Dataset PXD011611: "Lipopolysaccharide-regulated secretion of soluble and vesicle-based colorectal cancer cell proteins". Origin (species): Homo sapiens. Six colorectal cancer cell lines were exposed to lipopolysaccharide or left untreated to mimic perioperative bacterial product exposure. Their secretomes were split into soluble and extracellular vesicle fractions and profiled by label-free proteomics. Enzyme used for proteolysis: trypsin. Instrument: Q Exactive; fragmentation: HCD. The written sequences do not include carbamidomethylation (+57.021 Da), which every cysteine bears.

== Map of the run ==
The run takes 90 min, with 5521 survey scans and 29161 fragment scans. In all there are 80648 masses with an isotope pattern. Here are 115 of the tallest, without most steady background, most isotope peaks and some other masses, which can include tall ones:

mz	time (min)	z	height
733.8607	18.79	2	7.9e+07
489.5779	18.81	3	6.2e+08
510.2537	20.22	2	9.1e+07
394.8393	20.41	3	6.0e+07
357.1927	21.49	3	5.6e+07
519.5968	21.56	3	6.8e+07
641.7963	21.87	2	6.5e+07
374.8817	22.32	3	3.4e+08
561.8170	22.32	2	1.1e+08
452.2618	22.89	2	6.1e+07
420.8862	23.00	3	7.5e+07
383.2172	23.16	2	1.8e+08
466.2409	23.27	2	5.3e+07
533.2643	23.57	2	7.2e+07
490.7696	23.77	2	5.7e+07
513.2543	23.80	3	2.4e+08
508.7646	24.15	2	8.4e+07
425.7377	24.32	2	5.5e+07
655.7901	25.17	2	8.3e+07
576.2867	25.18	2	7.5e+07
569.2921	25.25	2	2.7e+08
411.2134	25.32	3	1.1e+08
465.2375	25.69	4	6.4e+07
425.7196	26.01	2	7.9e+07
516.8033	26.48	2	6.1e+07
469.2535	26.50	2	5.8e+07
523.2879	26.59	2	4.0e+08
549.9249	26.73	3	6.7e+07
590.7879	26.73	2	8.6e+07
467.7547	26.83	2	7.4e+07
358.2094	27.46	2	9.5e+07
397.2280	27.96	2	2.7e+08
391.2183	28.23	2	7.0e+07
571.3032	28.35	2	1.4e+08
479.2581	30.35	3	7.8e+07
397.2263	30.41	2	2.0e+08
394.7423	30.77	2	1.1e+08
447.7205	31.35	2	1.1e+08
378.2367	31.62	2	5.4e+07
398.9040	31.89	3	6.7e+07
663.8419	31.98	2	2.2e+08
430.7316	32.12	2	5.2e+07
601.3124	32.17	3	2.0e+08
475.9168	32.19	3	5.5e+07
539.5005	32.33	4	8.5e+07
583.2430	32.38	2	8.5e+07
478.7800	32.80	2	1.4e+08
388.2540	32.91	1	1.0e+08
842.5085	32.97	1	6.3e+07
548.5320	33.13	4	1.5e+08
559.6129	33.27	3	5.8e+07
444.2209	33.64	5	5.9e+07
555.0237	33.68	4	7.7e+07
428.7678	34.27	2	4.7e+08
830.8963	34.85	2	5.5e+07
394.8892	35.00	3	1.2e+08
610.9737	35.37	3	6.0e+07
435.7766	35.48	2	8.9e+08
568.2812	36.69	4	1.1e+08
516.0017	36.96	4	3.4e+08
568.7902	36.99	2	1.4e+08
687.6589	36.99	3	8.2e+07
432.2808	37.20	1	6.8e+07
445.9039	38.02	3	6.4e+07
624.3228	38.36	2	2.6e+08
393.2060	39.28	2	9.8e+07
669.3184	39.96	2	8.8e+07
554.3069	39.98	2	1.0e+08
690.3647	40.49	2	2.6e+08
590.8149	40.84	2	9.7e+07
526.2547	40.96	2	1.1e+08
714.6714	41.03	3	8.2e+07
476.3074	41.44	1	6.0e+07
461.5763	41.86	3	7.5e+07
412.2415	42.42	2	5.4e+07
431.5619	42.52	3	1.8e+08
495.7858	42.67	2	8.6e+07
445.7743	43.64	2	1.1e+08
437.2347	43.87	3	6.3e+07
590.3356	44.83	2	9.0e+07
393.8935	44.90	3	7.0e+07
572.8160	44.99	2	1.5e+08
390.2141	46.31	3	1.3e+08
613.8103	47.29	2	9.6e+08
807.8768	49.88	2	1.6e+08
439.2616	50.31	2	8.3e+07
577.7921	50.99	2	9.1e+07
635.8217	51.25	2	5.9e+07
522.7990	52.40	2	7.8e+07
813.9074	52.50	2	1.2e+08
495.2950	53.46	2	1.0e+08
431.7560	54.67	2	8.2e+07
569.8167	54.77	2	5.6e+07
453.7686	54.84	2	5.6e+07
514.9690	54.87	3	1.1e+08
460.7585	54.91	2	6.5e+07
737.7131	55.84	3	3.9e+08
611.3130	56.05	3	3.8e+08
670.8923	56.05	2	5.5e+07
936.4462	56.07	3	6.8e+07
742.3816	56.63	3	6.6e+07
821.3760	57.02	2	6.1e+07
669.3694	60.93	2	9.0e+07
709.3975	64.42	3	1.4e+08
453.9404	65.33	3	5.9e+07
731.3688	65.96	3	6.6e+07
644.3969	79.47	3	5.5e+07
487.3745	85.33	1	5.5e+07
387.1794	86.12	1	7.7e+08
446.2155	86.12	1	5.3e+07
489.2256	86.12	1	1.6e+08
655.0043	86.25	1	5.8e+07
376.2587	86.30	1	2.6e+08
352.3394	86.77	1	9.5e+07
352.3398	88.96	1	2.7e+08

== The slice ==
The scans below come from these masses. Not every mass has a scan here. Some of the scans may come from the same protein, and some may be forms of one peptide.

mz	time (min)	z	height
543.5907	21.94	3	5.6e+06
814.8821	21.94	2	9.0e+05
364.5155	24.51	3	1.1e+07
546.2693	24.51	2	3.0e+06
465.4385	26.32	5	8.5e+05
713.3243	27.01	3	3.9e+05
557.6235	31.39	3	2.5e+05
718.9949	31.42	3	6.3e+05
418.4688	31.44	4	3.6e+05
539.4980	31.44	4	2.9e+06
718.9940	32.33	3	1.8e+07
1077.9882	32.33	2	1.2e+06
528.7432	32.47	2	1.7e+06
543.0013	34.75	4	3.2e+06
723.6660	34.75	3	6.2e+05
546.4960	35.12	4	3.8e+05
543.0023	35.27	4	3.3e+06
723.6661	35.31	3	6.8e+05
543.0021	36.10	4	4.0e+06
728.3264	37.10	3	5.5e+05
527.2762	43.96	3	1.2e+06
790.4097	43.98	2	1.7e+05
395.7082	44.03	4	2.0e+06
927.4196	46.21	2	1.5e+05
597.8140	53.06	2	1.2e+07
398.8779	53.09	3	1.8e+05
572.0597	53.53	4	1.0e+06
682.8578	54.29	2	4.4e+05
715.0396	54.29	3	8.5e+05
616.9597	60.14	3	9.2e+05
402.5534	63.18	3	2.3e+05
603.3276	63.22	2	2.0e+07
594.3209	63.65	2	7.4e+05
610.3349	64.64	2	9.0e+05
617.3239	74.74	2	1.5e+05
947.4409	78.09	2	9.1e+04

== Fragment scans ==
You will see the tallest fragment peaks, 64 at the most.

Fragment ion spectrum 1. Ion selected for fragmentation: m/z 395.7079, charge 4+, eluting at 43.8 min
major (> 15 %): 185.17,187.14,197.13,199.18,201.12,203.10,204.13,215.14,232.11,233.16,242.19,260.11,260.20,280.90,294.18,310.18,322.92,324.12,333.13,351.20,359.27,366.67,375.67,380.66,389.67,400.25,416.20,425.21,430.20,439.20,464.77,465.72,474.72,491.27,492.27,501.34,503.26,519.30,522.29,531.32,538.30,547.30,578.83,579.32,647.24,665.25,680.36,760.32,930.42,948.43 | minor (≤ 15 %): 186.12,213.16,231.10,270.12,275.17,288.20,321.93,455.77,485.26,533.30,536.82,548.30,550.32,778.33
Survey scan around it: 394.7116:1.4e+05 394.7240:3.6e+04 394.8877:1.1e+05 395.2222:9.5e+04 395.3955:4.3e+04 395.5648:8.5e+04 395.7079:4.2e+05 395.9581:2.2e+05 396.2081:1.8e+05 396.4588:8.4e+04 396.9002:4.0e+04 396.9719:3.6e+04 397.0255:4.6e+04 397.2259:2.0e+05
Marked peaks: 242.19 -> y2-H2O; 260.20 -> y2; 324.12 -> b6-H2O++; 333.13 -> b6++; 359.27 -> y3; 380.66 -> b7-H2O++; 389.67 -> b7++; 430.20 -> b8-H2O++; 439.20 -> b8++; 465.72 -> b9-H2O++; 474.72 -> b9++; 519.30 -> y4; 647.24 -> b6-H2O; 665.25 -> b6; 760.32 -> b7-H2O; 778.33 -> b7; 930.42 -> b9-H2O; 948.43 -> b9
Peptide call: EM[+15.9949]GGHHIVALCVLK
Est. probability: 98%
Alternative assignments: none close
Source protein: Hypoxanthine-guanine phosphoribosyltransferase (HPRT1, P00492)

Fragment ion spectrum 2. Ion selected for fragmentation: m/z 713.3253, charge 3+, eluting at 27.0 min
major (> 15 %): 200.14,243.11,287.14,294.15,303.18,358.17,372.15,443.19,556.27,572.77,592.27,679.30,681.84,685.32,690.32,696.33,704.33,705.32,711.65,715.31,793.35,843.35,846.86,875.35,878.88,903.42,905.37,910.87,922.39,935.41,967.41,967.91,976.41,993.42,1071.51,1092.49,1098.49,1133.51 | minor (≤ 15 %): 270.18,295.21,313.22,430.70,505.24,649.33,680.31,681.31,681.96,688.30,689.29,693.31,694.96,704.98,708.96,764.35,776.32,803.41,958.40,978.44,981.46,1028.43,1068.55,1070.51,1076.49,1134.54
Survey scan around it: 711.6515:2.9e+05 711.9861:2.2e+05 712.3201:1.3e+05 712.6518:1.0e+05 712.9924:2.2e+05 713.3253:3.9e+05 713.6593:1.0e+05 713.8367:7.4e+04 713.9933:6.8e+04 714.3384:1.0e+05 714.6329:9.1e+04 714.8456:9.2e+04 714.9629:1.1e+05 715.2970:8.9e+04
Marked peaks: 243.11 -> b2; 303.18 -> y2; 372.15 -> b3; 443.19 -> b4; 505.24 -> y4; 556.27 -> b5; 572.77 -> b10++; 592.27 -> y5; 679.30 -> y6; 764.35 -> b14-H2O++; 776.32 -> y7-NH3; 793.35 -> y7; 905.37 -> y8-NH3; 922.39 -> y8; 976.41 -> y9-NH3; 993.42 -> y9; 1092.49 -> y10
Peptide call: NQEALRM[+15.9949]AN[+0.9840]VAENSSSDQR with an M+1 precursor
Est. probability: 90%
Alternative assignments: none close
Source protein: Bone morphogenetic protein 7 (BMP7, P18075)

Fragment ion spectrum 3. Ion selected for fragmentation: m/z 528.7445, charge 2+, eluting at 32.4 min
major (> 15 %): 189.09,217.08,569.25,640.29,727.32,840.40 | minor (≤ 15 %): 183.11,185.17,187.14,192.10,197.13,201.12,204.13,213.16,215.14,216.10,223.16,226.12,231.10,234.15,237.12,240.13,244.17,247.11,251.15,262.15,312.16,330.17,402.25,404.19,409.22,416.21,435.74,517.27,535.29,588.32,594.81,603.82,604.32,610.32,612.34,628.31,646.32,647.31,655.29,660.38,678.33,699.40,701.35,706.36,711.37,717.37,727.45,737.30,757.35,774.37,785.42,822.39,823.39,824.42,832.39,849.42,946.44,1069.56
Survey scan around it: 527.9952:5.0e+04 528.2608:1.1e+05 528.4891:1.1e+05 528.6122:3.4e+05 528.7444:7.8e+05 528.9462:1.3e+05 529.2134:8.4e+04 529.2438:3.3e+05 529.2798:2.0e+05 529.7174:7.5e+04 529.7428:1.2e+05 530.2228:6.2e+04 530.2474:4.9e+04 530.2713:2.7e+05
Marked peaks: 183.11 -> internal LS-H2O; 189.09 -> a2; 201.12 -> internal LS; 217.08 -> b2; 262.15 -> y2; 312.16 -> b3-H2O; 330.17 -> b3; 409.22 -> y3; 569.25 -> y4; 640.29 -> y5; 727.32 -> y6; 822.39 -> y7-H2O; 840.40 -> y7
Peptide call: SELSACFSR
Est. probability: 99%
Alternative assignments: none close
Source protein: BMP and activin membrane-bound inhibitor homolog (BAMBI, Q13145)

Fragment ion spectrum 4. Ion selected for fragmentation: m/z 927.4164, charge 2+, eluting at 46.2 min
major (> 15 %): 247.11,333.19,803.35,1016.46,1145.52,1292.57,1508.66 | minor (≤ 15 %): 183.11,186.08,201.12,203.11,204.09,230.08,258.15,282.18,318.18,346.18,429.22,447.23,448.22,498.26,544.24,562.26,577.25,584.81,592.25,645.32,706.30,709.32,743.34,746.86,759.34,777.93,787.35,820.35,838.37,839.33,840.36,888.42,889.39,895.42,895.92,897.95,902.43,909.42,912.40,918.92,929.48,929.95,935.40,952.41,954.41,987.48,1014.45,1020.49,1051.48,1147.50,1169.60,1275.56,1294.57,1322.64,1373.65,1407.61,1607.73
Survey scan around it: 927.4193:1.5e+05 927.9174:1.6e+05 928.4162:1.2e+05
Marked peaks: 183.11 -> b2-CH4SO; 201.12 -> internal VT; 247.11 -> b2; 282.18 -> b3-CH4SO; 318.18 -> a3; 333.19 -> y3; 346.18 -> b3; 429.22 -> b4-H2O; 447.23 -> b4; 448.22 -> y4; 498.26 -> b5-CH4SO; 544.24 -> b5-H2O; 562.26 -> b5; 577.25 -> y5; 645.32 -> b6-CH4SO; 706.30 -> y6; 709.32 -> b6; 803.35 -> y7; 820.35 -> b7-H2O; 838.37 -> b7; 895.42 -> precursor-CH4SO++; 895.92 -> precursor-CH4SO++ 13C; 902.43 -> y8; 935.40 -> b8-NH3; 952.41 -> b8; 987.48 -> b9-CH4SO; 1016.46 -> y9; 1051.48 -> b9; 1145.52 -> y10; 1275.56 -> y11-NH3; 1292.57 -> y11; 1407.61 -> y12; 1508.66 -> y13; 1607.73 -> y14
Peptide call: VM[+15.9949]VTDFENVPEEDGTR
Est. probability: 99%
Alternative assignments: none close
Source protein: Proprotein convertase subtilisin/kexin type 9 (PCSK9, Q8NBP7)

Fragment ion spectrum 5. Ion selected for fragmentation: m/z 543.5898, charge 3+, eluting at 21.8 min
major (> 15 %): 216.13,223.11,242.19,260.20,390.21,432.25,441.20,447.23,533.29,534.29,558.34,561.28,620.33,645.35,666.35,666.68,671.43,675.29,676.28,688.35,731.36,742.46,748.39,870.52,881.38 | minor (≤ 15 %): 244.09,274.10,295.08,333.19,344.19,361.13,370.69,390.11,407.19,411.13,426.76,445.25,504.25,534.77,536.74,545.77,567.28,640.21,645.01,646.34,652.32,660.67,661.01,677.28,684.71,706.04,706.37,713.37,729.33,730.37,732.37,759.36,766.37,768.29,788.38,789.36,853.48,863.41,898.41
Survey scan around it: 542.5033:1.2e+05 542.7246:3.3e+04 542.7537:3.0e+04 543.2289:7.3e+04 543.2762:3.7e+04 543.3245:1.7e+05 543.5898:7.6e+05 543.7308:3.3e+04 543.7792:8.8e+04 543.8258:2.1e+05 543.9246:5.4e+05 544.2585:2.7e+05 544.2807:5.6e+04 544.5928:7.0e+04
Marked peaks: 242.19 -> b2; 260.20 -> y2; 274.10 -> internal TGD; 361.13 -> internal STGD; 390.11 -> internal CND; 411.13 -> internal SYC; 432.25 -> y4; 441.20 -> b7++; 533.29 -> y5; 620.33 -> y6; 652.32 -> b5; 676.28 -> b12-H2O++; 730.37 -> y7-H2O; 731.36 -> y7-NH3; 748.39 -> y7; 863.41 -> y8; 881.38 -> b7
Peptide call: LKSYCNDQSTGDIK
Est. probability: 99%
Alternative assignments: none close
Source protein: Hypoxanthine-guanine phosphoribosyltransferase (HPRT1, P00492)

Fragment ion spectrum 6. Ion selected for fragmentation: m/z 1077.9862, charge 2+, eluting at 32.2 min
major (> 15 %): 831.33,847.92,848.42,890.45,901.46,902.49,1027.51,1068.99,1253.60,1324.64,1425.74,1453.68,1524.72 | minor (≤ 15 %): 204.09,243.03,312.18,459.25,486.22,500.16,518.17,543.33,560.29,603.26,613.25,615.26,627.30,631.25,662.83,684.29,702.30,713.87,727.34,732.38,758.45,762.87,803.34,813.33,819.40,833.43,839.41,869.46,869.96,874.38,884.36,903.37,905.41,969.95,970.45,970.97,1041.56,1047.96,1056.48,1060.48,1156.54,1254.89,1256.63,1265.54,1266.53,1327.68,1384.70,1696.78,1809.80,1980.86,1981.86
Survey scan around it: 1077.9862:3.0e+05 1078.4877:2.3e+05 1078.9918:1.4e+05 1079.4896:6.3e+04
Marked peaks: 312.18 -> y2; 459.25 -> y3; 500.16 -> b5-H2O; 518.17 -> b5; 560.29 -> y4; 613.25 -> b6-H2O; 627.30 -> y11++; 662.83 -> y12++; 684.29 -> b7-H2O; 702.30 -> b7; 727.34 -> y13++; 732.38 -> y6; 762.87 -> y14++; 803.34 -> a8; 813.33 -> b8-H2O; 819.40 -> y15++; 831.33 -> b8; 833.43 -> y7; 839.41 -> y16-NH3++; 847.92 -> y16++; 848.42 -> y16++ 13C; 884.36 -> b9-H2O; 890.45 -> y8; 969.95 -> y18++; 970.45 -> y18++ 13C; 1027.51 -> y9; 1068.99 -> precursor-H2O++; 1156.54 -> y10; 1253.60 -> y11; 1265.54 -> b12; 1266.53 -> b12 13C; 1324.64 -> y12; 1453.68 -> y13; 1524.72 -> y14; 1980.86 -> b19; 1981.86 -> b19 13C
Peptide call: SEEDGLAEAPEHGTTATFHR
Est. probability: 99%
Alternative assignments: none close
Source protein: Proprotein convertase subtilisin/kexin type 9 (PCSK9, Q8NBP7)

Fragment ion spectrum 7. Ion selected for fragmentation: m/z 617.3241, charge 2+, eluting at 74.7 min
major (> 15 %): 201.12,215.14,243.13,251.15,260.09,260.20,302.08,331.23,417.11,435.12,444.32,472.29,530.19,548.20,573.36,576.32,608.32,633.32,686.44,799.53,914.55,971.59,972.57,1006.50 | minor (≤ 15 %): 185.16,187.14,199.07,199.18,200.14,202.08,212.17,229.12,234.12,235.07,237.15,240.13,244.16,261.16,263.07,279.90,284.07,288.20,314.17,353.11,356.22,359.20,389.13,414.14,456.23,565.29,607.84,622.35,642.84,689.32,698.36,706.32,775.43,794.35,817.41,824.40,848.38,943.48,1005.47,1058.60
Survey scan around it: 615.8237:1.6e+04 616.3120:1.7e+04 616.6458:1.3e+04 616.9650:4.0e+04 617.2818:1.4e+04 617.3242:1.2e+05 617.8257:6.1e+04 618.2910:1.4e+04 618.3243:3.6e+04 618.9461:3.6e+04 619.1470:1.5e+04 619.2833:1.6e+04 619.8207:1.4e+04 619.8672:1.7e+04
Marked peaks: 199.07 -> b2-CH4SO; 201.12 -> internal DL-CO; 215.14 -> internal LE-CO; 229.12 -> internal DL; 235.07 -> a2; 243.13 -> internal LE; 260.09 -> internal SGD; 260.20 -> y2; 263.07 -> b2; 302.08 -> b3-H2O; 314.17 -> internal ELA; 331.23 -> y3; 356.22 -> internal LLE; 417.11 -> b4-H2O; 435.12 -> b4; 444.32 -> y4; 530.19 -> b5-H2O; 548.20 -> b5; 573.36 -> y5; 608.32 -> precursor-H2O++; 686.44 -> y6; 799.53 -> y7; 914.55 -> y8; 971.59 -> y9; 1058.60 -> y10
Peptide call: [+27.9949]-M[+15.9949]SGDLLELALK
Est. probability: 60%
Alternative assignments: M[+15.9949]S[+27.9949]GDLLELALK (30%)
Positional isomers that this scan does not fully resolve.
Source protein: Proprotein convertase subtilisin/kexin type 9 (PCSK9, Q8NBP7)

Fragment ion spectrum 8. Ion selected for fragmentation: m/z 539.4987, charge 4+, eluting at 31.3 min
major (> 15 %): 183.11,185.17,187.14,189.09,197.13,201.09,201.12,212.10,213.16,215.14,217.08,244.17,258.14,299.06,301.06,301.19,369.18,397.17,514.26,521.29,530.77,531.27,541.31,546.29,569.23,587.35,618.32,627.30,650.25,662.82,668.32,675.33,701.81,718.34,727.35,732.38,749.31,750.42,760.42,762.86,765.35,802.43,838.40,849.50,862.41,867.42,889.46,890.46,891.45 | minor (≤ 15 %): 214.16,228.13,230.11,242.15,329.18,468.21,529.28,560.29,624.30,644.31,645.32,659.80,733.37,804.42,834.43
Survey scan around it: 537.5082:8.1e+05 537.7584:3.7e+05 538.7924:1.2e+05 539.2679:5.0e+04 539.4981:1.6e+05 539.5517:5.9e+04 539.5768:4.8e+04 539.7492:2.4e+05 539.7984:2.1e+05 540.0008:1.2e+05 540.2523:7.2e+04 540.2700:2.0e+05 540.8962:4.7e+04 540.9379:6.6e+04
The same neutral mass as scan 6, at another charge. Shared peaks include that scan's y4, y6, y11++, y12++, y13++ and y14++.
Marked peaks: 189.09 -> a2; 217.08 -> b2; 242.15 -> internal GLA; 369.18 -> internal AEAP; 514.26 -> y9++; 560.29 -> y4; 627.30 -> y11++; 662.82 -> y12++; 718.34 -> y13-H2O++; 727.35 -> y13++; 732.38 -> y6; 762.86 -> y14++
Peptide call: SEEDGLAEAPEHGTTATFHR
Est. probability: 90%
Alternative assignments: none close
Source protein: Proprotein convertase subtilisin/kexin type 9 (PCSK9, Q8NBP7)
Another precursor seems to contribute: ASAVYQALQK [z=2] - 230.11 -> b3; 329.18 -> b4; 587.35 -> y5; 750.42 -> y6

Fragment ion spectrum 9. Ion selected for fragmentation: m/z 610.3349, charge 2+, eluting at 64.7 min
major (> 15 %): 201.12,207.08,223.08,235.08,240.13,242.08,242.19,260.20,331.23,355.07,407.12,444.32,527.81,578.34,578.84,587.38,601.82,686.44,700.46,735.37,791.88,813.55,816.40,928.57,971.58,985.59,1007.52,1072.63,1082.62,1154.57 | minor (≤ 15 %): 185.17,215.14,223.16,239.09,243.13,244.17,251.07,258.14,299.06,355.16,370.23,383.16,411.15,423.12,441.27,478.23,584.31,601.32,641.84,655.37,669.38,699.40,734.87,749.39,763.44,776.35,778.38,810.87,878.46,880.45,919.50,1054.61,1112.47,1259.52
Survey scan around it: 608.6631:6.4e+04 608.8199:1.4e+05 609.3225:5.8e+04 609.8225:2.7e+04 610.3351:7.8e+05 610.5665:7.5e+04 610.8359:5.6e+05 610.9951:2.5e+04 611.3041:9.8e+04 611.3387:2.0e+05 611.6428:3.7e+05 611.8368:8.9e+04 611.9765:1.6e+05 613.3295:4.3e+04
Marked peaks: 207.08 -> a2; 235.08 -> b2; 242.19 -> y2-H2O; 260.20 -> y2; 331.23 -> y3; 370.23 -> internal LLE[+14.0157]; 407.12 -> b4; 441.27 -> internal LE[+14.0157]LA; 444.32 -> y4; 527.81 -> y10-H2O++; 578.34 -> precursor-CH4SO++; 578.84 -> precursor-CH4SO++ 13C; 587.38 -> y5; 601.32 -> precursor-H2O++; 601.82 -> precursor-NH3++; 700.46 -> y6; 776.35 -> b7; 813.55 -> y7; 928.57 -> y8; 985.59 -> y9; 1054.61 -> y10-H2O; 1072.63 -> y10
Peptide call: M[+15.9949]SGDLLE[+14.0157]LALK
Est. probability: 90%
Alternative assignments: none close
Source protein: Proprotein convertase subtilisin/kexin type 9 (PCSK9, Q8NBP7)

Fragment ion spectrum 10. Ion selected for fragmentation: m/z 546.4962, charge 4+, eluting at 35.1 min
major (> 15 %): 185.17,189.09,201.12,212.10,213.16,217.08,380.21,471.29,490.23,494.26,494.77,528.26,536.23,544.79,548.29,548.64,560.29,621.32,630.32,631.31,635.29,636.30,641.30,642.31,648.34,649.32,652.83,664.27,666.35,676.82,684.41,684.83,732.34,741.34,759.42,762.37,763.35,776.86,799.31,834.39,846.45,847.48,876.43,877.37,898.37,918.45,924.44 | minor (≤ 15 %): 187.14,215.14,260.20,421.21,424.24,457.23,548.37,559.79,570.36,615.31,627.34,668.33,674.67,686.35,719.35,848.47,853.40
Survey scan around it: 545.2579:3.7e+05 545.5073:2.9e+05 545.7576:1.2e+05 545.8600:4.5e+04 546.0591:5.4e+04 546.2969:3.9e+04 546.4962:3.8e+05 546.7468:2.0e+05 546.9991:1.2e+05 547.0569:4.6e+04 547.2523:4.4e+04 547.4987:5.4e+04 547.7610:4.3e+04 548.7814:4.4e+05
Marked peaks: 189.09 -> a2; 217.08 -> b2; 528.26 -> y9++; 560.29 -> y4; 641.30 -> y11++; 676.82 -> y12++; 732.34 -> y13-H2O++; 741.34 -> y13++; 776.86 -> y14++; 853.40 -> y16-NH3++; 918.45 -> y8
Peptide call: SEEDGLAEAPEHGT[+27.9949]TATFHR
Est. probability: 20%
Alternative assignments: SEEDGLAEAPEHGTT[+27.9949]ATFHR (20%)
Positional isomers that this scan does not fully resolve.
Source protein: Proprotein convertase subtilisin/kexin type 9 (PCSK9, Q8NBP7), if the peptide is right

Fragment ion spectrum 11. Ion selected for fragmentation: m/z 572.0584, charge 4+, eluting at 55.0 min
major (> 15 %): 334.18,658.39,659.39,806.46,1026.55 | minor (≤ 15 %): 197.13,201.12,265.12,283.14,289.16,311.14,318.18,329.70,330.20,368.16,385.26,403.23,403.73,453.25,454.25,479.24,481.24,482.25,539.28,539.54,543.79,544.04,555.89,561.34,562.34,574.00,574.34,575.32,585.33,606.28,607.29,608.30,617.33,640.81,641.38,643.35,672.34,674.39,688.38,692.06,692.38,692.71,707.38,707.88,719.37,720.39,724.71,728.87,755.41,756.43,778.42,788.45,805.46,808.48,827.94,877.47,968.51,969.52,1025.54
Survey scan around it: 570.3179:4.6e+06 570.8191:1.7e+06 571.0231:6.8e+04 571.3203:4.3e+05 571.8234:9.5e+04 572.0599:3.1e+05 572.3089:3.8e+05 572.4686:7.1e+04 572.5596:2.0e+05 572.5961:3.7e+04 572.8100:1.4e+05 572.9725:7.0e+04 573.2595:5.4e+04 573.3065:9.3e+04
Marked peaks: 479.24 -> y8++; 543.79 -> y19++++; 544.04 -> y19++++ 13C; 585.33 -> y15+++; 606.28 -> y5; 672.34 -> y11++; 719.37 -> y6; 724.71 -> y19+++; 728.87 -> y12++; 778.42 -> y13++; 827.94 -> y14++; 877.47 -> y15++
Peptide call: LPGTYVVVLKEETHLSQSER
Est. probability: 90%
Alternative assignments: none close
Source protein: Proprotein convertase subtilisin/kexin type 9 (PCSK9, Q8NBP7)

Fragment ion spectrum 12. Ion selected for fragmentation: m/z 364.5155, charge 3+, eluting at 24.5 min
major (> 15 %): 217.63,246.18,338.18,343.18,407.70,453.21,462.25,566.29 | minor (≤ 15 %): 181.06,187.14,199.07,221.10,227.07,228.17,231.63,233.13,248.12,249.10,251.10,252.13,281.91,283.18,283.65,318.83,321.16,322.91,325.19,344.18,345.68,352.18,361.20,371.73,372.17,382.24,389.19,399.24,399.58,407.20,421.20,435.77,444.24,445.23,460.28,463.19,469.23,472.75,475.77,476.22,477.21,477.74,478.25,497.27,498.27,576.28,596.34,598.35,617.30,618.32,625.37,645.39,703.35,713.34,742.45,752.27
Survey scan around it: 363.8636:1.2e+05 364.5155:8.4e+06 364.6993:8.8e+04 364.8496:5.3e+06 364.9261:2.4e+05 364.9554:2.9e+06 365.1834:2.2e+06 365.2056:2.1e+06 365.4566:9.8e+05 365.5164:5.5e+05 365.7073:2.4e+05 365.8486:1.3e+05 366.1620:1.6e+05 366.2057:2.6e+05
Marked peaks: 233.13 -> a2; 283.65 -> y4++; 321.16 -> y2-NH3; 325.19 -> b3-CH4SO; 338.18 -> y2; 343.18 -> precursor-CH4SO+++; 352.18 -> y5++; 407.20 -> y6-H2O++; 407.70 -> y6-NH3++; 453.21 -> y3; 462.25 -> b4-CH4SO; 472.75 -> y7++; 566.29 -> y4; 703.35 -> y5
Peptide call: M[+15.9949]LQHIDYR
Est. probability: 99%
Alternative assignments: none close
Source protein: Small nuclear ribonucleoprotein-associated proteins B and B' (SNRPB, P14678) (or a close relative)

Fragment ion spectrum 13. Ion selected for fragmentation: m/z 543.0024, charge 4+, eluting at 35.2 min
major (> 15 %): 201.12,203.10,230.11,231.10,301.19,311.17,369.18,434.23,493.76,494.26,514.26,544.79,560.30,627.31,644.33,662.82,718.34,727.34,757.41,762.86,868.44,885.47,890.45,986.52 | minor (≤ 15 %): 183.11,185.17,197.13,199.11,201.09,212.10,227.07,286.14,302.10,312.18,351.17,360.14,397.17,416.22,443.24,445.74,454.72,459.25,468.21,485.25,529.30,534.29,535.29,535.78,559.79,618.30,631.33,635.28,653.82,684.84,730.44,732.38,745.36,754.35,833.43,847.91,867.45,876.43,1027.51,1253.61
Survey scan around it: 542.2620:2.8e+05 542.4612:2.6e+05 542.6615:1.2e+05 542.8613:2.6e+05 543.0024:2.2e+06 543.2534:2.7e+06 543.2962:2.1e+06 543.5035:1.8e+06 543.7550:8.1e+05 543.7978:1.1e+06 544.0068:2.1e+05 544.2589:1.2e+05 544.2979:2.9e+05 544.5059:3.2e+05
Against scan 8, this peptide measures about 14.01 Da heavier. The peaks in common include that scan's y4, y6, y9++, y11++, y12++, y13++ and y14++. Shifted by that mass: that scan's b2 to 231.10.
Marked peaks: 201.09 -> internal AE; 203.10 -> a2; 231.10 -> b2; 286.14 -> internal DGL; 302.10 -> internal EDG; 312.18 -> y2; 360.14 -> b3; 369.18 -> internal AEAP; 459.25 -> y3; 514.26 -> y9++; 560.30 -> y4; 618.30 -> y11-H2O++; 627.31 -> y11++; 631.33 -> y5; 653.82 -> y12-H2O++; 662.82 -> y12++; 718.34 -> y13-H2O++; 727.34 -> y13++; 732.38 -> y6; 754.35 -> y14-NH3++; 762.86 -> y14++; 833.43 -> y7; 847.91 -> y16++; 890.45 -> y8; 1027.51 -> y9; 1253.61 -> y11
Peptide call: SE[+14.0157]EDGLAEAPEHGTTATFHR
Est. probability: 85%
Alternative assignments: none close
Source protein: Proprotein convertase subtilisin/kexin type 9 (PCSK9, Q8NBP7)

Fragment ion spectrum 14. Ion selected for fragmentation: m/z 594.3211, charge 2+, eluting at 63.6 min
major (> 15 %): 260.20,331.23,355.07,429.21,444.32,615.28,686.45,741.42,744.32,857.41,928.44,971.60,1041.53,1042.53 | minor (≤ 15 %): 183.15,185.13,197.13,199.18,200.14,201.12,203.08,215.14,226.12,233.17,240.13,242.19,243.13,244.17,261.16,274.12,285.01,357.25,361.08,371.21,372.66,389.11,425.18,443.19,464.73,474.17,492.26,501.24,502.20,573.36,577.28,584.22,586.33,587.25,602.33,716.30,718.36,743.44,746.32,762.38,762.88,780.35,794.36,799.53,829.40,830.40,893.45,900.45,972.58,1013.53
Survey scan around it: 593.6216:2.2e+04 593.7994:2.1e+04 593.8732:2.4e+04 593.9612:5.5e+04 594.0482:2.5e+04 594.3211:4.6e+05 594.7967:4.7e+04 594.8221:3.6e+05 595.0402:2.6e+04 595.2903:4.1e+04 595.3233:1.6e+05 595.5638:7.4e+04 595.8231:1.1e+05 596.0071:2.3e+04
Against scan 9, this peptide measures about 32.03 Da lighter. Recurring here: that scan's y2, y3 and y4. Moved by the same mass: scan 9's b7 to 744.32.
Marked peaks: 185.13 -> internal LA; 215.14 -> internal LE-CO; 242.19 -> y2-H2O; 243.13 -> internal LE; 260.20 -> y2; 331.23 -> y3; 389.11 -> b4; 444.32 -> y4; 502.20 -> b5; 573.36 -> y5; 615.28 -> b6; 686.45 -> y6; 744.32 -> b7; 799.53 -> y7; 857.41 -> b8; 900.45 -> a9; 928.44 -> b9; 1013.53 -> a10; 1041.53 -> b10; 1042.53 -> b10 13C
Peptide call: M[+15.9949]SGD[-18.0106]LLELALK
Est. probability: 65%
Alternative assignments: M[+15.9949]S[-18.0106]GDLLELALK (25%)
Positional isomers that this scan does not fully resolve.
Source protein: Proprotein convertase subtilisin/kexin type 9 (PCSK9, Q8NBP7)

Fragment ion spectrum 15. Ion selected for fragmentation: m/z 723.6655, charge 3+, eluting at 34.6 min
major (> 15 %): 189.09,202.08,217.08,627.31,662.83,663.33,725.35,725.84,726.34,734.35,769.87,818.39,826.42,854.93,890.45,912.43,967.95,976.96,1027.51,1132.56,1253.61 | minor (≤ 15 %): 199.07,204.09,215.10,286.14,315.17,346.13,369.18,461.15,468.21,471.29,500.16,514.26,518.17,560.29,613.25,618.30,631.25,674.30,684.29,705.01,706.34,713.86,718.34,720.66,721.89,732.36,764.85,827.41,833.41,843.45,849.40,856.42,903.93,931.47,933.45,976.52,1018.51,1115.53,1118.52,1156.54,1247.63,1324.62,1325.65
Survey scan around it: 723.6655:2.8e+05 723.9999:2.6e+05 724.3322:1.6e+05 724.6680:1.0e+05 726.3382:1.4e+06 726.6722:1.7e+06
Same neutral mass as scan 13, at another charge. A modification may sit on another residue here, which would move the fragments between the two sites. Recurring here: scan 13's y4, y7, y8, y9, y9++, y11, y11++ and y12++.
Marked peaks: 189.09 -> a2; 199.07 -> b2-H2O; 215.10 -> internal AE[+14.0157]; 217.08 -> b2; 286.14 -> internal DGL; 346.13 -> b3; 461.15 -> b4; 500.16 -> b5-H2O; 514.26 -> y9++; 518.17 -> b5; 560.29 -> y4; 613.25 -> b6-H2O; 618.30 -> y11-H2O++; 627.31 -> y11++; 631.25 -> b6; 662.83 -> y12++; 663.33 -> y12++ 13C; 684.29 -> b7-H2O; 725.35 -> y13-H2O++; 725.84 -> y13-NH3++; 734.35 -> y13++; 769.87 -> y14++; 826.42 -> y15++; 833.41 -> y7; 854.93 -> y16++; 890.45 -> y8; 903.93 -> y17-NH3++; 912.43 -> y17++; 967.95 -> y18-H2O++; 976.96 -> y18++; 1027.51 -> y9; 1156.54 -> y10; 1253.61 -> y11; 1324.62 -> y12
Peptide call: SEEDGLAE[+14.0157]APEHGTTATFHR
Est. probability: 90%
Alternative assignments: none close
Source protein: Proprotein convertase subtilisin/kexin type 9 (PCSK9, Q8NBP7)

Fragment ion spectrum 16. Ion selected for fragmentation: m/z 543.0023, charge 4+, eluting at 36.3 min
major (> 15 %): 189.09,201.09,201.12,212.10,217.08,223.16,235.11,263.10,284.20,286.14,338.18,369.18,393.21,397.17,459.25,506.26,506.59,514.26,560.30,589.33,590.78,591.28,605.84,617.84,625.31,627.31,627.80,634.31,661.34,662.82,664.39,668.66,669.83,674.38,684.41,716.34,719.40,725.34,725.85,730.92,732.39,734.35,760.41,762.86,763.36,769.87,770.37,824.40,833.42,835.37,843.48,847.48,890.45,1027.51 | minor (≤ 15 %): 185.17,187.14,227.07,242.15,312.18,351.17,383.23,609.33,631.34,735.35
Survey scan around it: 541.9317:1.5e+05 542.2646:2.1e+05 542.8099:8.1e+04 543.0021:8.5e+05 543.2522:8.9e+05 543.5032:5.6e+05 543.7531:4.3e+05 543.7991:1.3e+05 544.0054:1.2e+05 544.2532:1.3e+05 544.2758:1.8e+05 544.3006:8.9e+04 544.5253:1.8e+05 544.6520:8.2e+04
Same precursor as scan 13. A modification may sit on another residue here, which would move the fragments between the two sites. The peaks in common include scan 13's y3, y4, y5, y6, y7, y8, y9 and y9++.
Marked peaks: 189.09 -> a2; 201.09 -> internal AE; 217.08 -> b2; 242.15 -> internal GLA; 286.14 -> internal DGL; 312.18 -> y2; 369.18 -> internal AEAP; 459.25 -> y3; 514.26 -> y9++; 560.30 -> y4; 625.31 -> y11-H2O++; 631.34 -> y5; 634.31 -> y11++; 669.83 -> y12++; 725.34 -> y13-H2O++; 725.85 -> y13-NH3++; 732.39 -> y6; 734.35 -> y13++; 769.87 -> y14++; 770.37 -> y14++ 13C; 833.42 -> y7; 890.45 -> y8; 1027.51 -> y9
Peptide call: SEEDGLAEAPE[+14.0157]HGTTATFHR
Est. probability: 75%
Alternative assignments: SEEDGLAE[+14.0157]APEHGTTATFHR (10%)
Positional isomers that this scan does not fully resolve.
Source protein: Proprotein convertase subtilisin/kexin type 9 (PCSK9, Q8NBP7)

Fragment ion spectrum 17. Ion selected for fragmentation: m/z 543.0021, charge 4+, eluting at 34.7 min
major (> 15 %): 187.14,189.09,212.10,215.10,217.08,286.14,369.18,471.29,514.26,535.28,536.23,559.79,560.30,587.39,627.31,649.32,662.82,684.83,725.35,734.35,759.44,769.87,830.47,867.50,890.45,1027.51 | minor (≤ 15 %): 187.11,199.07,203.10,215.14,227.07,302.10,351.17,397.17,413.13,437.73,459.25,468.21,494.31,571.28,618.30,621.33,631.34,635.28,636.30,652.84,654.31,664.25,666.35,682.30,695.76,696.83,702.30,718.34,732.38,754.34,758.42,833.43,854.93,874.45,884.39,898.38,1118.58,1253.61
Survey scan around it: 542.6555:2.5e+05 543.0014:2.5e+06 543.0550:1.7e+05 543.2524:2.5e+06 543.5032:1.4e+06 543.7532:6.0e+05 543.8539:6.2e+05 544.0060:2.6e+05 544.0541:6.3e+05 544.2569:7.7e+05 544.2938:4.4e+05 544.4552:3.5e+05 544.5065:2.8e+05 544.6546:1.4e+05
Same precursor as scan 13. A modification may sit on another residue here, which would move the fragments between the two sites. The peaks in common include scan 13's y6, y7, y8, y9, y9++, y11, y11++ and y12++.
Marked peaks: 187.11 -> internal AE[+14.0157]-CO; 189.09 -> a2; 199.07 -> b2-H2O; 203.10 -> internal TT; 215.10 -> internal AE[+14.0157]; 217.08 -> b2; 286.14 -> internal DGL; 302.10 -> internal EDG; 459.25 -> y3; 514.26 -> y9++; 560.30 -> y4; 618.30 -> y11-H2O++; 627.31 -> y11++; 654.31 -> y12-NH3++; 662.82 -> y12++; 702.30 -> b7; 725.35 -> y13-H2O++; 732.38 -> y6; 734.35 -> y13++; 769.87 -> y14++; 833.43 -> y7; 854.93 -> y16++; 890.45 -> y8; 898.38 -> b9-H2O; 1027.51 -> y9; 1253.61 -> y11
Peptide call: SEEDGLAE[+14.0157]APEHGTTATFHR
Est. probability: 90%
Alternative assignments: none close
Source protein: Proprotein convertase subtilisin/kexin type 9 (PCSK9, Q8NBP7)

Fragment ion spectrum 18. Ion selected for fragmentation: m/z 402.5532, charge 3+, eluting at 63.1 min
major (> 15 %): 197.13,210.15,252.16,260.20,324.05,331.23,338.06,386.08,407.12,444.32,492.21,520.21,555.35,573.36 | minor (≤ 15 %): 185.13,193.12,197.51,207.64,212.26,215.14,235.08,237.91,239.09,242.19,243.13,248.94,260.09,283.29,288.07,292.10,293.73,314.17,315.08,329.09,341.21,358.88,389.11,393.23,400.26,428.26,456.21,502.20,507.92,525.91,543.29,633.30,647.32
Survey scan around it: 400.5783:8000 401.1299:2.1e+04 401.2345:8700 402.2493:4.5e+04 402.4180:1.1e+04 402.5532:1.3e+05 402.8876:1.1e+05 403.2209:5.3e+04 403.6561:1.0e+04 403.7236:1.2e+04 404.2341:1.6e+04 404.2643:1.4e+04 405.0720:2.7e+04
Compared with scan 9, the neutral mass is about 14.02 Da lighter. The peaks in common include scan 9's b2, b4, y2, y3 and y4. Moved by the same mass: scan 9's y5 to 573.36.
Marked peaks: 185.13 -> internal LA; 215.14 -> internal LE-CO; 235.08 -> b2; 242.19 -> y2-H2O; 243.13 -> internal LE; 260.09 -> internal SGD; 260.20 -> y2; 292.10 -> b3; 314.17 -> internal ELA; 331.23 -> y3; 389.11 -> b4-H2O; 407.12 -> b4; 444.32 -> y4; 456.21 -> b5-CH4SO; 492.21 -> a5; 502.20 -> b5-H2O; 520.21 -> b5; 555.35 -> y5-H2O; 573.36 -> y5; 633.30 -> b6
Peptide call: M[+15.9949]SGDLLELALK
Est. probability: 99%
Alternative assignments: none close
Source protein: Proprotein convertase subtilisin/kexin type 9 (PCSK9, Q8NBP7)

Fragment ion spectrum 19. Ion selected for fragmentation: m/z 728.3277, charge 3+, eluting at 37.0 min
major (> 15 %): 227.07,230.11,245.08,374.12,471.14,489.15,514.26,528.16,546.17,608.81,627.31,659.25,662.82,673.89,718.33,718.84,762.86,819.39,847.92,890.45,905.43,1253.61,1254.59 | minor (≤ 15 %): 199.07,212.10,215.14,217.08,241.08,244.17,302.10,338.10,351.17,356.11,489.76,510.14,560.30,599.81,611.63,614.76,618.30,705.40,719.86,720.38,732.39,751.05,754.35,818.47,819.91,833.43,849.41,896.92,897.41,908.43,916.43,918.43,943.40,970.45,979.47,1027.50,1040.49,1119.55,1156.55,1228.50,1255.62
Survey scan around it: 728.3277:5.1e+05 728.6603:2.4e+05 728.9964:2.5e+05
Relative to scan 8, the neutral mass is about 28.00 Da heavier. Shared peaks include scan 8's y4, y6, y9++, y11++, y12++ and y14++. Shifted by that mass: that scan's b2 to 245.08.
Marked peaks: 217.08 -> a2; 227.07 -> b2-H2O; 245.08 -> b2; 302.10 -> internal EDG; 356.11 -> b3-H2O; 374.12 -> b3; 471.14 -> b4-H2O; 489.15 -> b4; 514.26 -> y9++; 528.16 -> b5-H2O; 546.17 -> b5; 560.30 -> y4; 618.30 -> y11-H2O++; 627.31 -> y11++; 659.25 -> b6; 662.82 -> y12++; 718.33 -> y13-H2O++; 718.84 -> y13-NH3++; 732.39 -> y6; 754.35 -> y14-NH3++; 762.86 -> y14++; 819.39 -> y15++; 833.43 -> y7; 847.92 -> y16++; 890.45 -> y8; 896.92 -> y17-NH3++; 905.43 -> y17++; 1027.50 -> y9; 1156.55 -> y10; 1253.61 -> y11
Peptide call: [+27.9949]-SEEDGLAEAPEHGTTATFHR
Est. probability: 65%
Alternative assignments: S[+27.9949]EEDGLAEAPEHGTTATFHR (25%)
Positional isomers that this scan does not fully resolve.
Source protein: Proprotein convertase subtilisin/kexin type 9 (PCSK9, Q8NBP7)

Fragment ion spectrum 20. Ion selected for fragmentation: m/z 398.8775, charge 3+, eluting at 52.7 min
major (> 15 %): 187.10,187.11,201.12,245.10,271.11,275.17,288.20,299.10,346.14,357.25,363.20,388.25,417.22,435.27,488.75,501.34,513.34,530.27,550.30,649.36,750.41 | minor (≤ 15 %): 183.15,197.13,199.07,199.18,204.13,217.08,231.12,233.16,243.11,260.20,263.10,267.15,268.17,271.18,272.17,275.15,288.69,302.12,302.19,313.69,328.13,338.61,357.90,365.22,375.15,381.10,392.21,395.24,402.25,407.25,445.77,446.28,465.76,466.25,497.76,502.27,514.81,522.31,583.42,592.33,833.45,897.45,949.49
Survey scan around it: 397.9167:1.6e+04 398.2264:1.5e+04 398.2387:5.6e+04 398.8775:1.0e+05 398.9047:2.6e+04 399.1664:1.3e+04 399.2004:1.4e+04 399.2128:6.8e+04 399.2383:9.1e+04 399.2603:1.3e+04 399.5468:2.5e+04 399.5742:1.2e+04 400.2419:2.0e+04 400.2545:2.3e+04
Marked peaks: 201.12 -> b2; 271.18 -> y2-NH3; 288.20 -> y2; 328.13 -> internal PM[+15.9949]T-H2O; 346.14 -> internal PM[+15.9949]T; 435.27 -> y3; 465.76 -> y8-CH4SO++; 488.75 -> y8-H2O++; 497.76 -> y8++; 550.30 -> y4; 649.36 -> y5; 750.41 -> y6; 833.45 -> y7-CH4SO; 897.45 -> y7
Peptide call: SIPM[+15.9949]TVDFIR
Est. probability: 99%
Alternative assignments: none close
Source protein: Hypoxanthine-guanine phosphoribosyltransferase (HPRT1, P00492)

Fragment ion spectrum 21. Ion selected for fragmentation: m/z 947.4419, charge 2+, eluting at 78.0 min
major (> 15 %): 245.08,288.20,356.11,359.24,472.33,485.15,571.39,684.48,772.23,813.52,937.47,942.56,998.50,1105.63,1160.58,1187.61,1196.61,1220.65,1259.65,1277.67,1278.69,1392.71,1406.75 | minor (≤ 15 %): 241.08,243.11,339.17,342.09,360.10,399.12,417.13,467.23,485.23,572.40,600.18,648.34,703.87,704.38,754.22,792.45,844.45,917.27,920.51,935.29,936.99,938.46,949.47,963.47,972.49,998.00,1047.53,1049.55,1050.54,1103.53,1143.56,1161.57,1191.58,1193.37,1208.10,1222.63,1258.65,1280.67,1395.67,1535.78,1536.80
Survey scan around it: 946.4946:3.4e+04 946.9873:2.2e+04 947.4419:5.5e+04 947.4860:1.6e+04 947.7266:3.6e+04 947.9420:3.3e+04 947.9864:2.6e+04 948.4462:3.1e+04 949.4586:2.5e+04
Marked peaks: 241.08 -> b2-NH3; 245.08 -> internal ED; 288.20 -> y2; 342.09 -> internal DED-H2O; 356.11 -> b3-NH3; 359.24 -> y3; 360.10 -> internal DED; 417.13 -> internal DEDG; 472.33 -> y4; 485.15 -> b4-NH3; 571.39 -> y5; 600.18 -> b5-NH3; 684.48 -> y6; 772.23 -> b7-NH3; 813.52 -> y7; 935.29 -> b8-NH3; 942.56 -> y8; 1105.63 -> y9; 1193.37 -> b10-NH3; 1220.65 -> y10; 1277.67 -> y11; 1392.71 -> y12
Peptide call: QEDEDGDYEELVLALR
Est. probability: 99%
Alternative assignments: none close
Source protein: Proprotein convertase subtilisin/kexin type 9 (PCSK9, Q8NBP7)

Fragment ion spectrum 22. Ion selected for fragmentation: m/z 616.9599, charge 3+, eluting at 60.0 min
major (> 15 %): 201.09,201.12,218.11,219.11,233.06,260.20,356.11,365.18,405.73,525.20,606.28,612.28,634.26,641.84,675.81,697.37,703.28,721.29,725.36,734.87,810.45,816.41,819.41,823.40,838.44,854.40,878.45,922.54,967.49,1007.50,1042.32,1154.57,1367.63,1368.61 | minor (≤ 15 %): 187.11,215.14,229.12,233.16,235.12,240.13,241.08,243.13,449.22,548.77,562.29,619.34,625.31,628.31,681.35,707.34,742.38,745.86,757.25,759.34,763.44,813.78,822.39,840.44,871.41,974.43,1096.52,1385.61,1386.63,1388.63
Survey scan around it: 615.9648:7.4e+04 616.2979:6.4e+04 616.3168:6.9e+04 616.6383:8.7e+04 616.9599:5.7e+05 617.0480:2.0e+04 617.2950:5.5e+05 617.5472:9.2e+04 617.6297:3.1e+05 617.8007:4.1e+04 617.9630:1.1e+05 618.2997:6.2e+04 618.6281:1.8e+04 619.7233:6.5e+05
Marked peaks: 201.09 -> y2-NH3; 218.11 -> y2; 365.18 -> y3; 449.22 -> internal PHVD; 548.77 -> b9++; 562.29 -> b5; 606.28 -> b10++; 612.28 -> internal PHVDY; 697.37 -> a6; 707.34 -> b6-H2O; 725.36 -> b6; 810.45 -> a7; 838.44 -> b7; 967.49 -> b8; 1096.52 -> b9; 1367.63 -> b12-H2O; 1385.61 -> b12; 1386.63 -> b12 13C
Peptide call: LPHVDYIEEDSSVFAQ
Est. probability: 99%
Alternative assignments: none close
Source protein: Proprotein convertase subtilisin/kexin type 9 (PCSK9, Q8NBP7)

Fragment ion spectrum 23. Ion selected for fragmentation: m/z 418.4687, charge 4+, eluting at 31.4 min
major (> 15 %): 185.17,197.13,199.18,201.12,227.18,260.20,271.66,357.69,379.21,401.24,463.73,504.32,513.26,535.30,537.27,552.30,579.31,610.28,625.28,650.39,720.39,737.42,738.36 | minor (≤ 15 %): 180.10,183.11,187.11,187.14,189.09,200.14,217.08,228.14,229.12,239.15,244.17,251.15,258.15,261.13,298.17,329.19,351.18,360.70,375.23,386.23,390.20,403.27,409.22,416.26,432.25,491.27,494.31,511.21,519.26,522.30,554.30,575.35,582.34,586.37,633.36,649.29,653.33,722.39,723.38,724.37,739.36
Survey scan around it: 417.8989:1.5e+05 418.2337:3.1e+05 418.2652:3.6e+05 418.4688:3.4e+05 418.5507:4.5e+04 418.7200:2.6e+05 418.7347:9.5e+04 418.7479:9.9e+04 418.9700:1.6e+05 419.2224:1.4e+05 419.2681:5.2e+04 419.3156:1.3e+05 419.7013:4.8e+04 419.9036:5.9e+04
Marked peaks: 200.14 -> y2-H2O; 201.12 -> a2; 229.12 -> b2; 360.70 -> y7++; 403.27 -> y4; 504.32 -> y5; 633.36 -> y6; 720.39 -> y7
Peptide call: DLNHVCVISETGKAK
Est. probability: 90%
Alternative assignments: none close
Source protein: Hypoxanthine-guanine phosphoribosyltransferase (HPRT1, P00492)

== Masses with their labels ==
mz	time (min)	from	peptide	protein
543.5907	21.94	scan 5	LKSYCNDQSTGDIK	HPRT1
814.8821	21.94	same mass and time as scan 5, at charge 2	LKSYCNDQSTGDIK	HPRT1
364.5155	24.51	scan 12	M[+15.9949]LQHIDYR	SNRPB (or a close relative)
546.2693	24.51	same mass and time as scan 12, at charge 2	M[+15.9949]LQHIDYR	SNRPB (or a close relative)
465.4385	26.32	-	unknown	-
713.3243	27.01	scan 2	NQEALRM[+15.9949]AN[+0.9840]VAENSSSDQR with an M+1 precursor	BMP7
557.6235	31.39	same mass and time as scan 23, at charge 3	DLNHVCVISETGKAK	HPRT1
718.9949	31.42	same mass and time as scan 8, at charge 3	SEEDGLAEAPEHGTTATFHR	PCSK9
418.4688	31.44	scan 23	DLNHVCVISETGKAK	HPRT1
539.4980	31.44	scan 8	SEEDGLAEAPEHGTTATFHR	PCSK9
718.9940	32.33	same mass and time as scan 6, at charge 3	SEEDGLAEAPEHGTTATFHR	PCSK9
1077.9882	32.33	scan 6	SEEDGLAEAPEHGTTATFHR	PCSK9
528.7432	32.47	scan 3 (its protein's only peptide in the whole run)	SELSACFSR	BAMBI (rests on one peptide)
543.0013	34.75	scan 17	SEEDGLAE[+14.0157]APEHGTTATFHR	PCSK9
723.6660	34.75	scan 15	SEEDGLAE[+14.0157]APEHGTTATFHR	PCSK9
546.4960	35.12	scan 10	SEEDGLAEAPEHGT[+27.9949]TATFHR (only a guess)	PCSK9, if the peptide is right
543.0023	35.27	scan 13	SE[+14.0157]EDGLAEAPEHGTTATFHR	PCSK9
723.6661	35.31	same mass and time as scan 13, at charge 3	SE[+14.0157]EDGLAEAPEHGTTATFHR	PCSK9
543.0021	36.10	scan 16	SEEDGLAEAPE[+14.0157]HGTTATFHR (site uncertain)	PCSK9
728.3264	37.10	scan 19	[+27.9949]-SEEDGLAEAPEHGTTATFHR (site uncertain)	PCSK9
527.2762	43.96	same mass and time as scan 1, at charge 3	EM[+15.9949]GGHHIVALCVLK	HPRT1
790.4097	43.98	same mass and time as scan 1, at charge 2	EM[+15.9949]GGHHIVALCVLK	HPRT1
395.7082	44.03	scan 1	EM[+15.9949]GGHHIVALCVLK	HPRT1
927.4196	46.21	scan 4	VM[+15.9949]VTDFENVPEEDGTR	PCSK9
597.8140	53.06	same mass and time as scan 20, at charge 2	SIPM[+15.9949]TVDFIR	HPRT1
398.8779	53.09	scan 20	SIPM[+15.9949]TVDFIR	HPRT1
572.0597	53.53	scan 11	LPGTYVVVLKEETHLSQSER	PCSK9
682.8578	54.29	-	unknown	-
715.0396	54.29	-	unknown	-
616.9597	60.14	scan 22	LPHVDYIEEDSSVFAQ	PCSK9
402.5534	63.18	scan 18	M[+15.9949]SGDLLELALK	PCSK9
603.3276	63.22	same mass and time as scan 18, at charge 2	M[+15.9949]SGDLLELALK	PCSK9
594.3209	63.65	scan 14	M[+15.9949]SGD[-18.0106]LLELALK (site uncertain)	PCSK9
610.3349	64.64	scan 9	M[+15.9949]SGDLLE[+14.0157]LALK	PCSK9
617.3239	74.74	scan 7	[+27.9949]-M[+15.9949]SGDLLELALK (site uncertain)	PCSK9
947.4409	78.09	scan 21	QEDEDGDYEELVLALR	PCSK9

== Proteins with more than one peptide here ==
- Scans 1, 5, 20 and 23: 4 peptides of Hypoxanthine-guanine phosphoribosyltransferase (HPRT1, P00492). These scans cover residues 56-69, 92-115 and 201-215 of its 218 residues.
- Scans 4, 6, 7, 8, 9, 11, 13, 14, 15, 16, 17, 18, 19, 21 and 22: 6 peptides of Proprotein convertase subtilisin/kexin type 9 (PCSK9, Q8NBP7). These scans cover residues 31-66, 74-93, 126-152 and 200-215 of its 692 residues. Scan 10 may belong here too.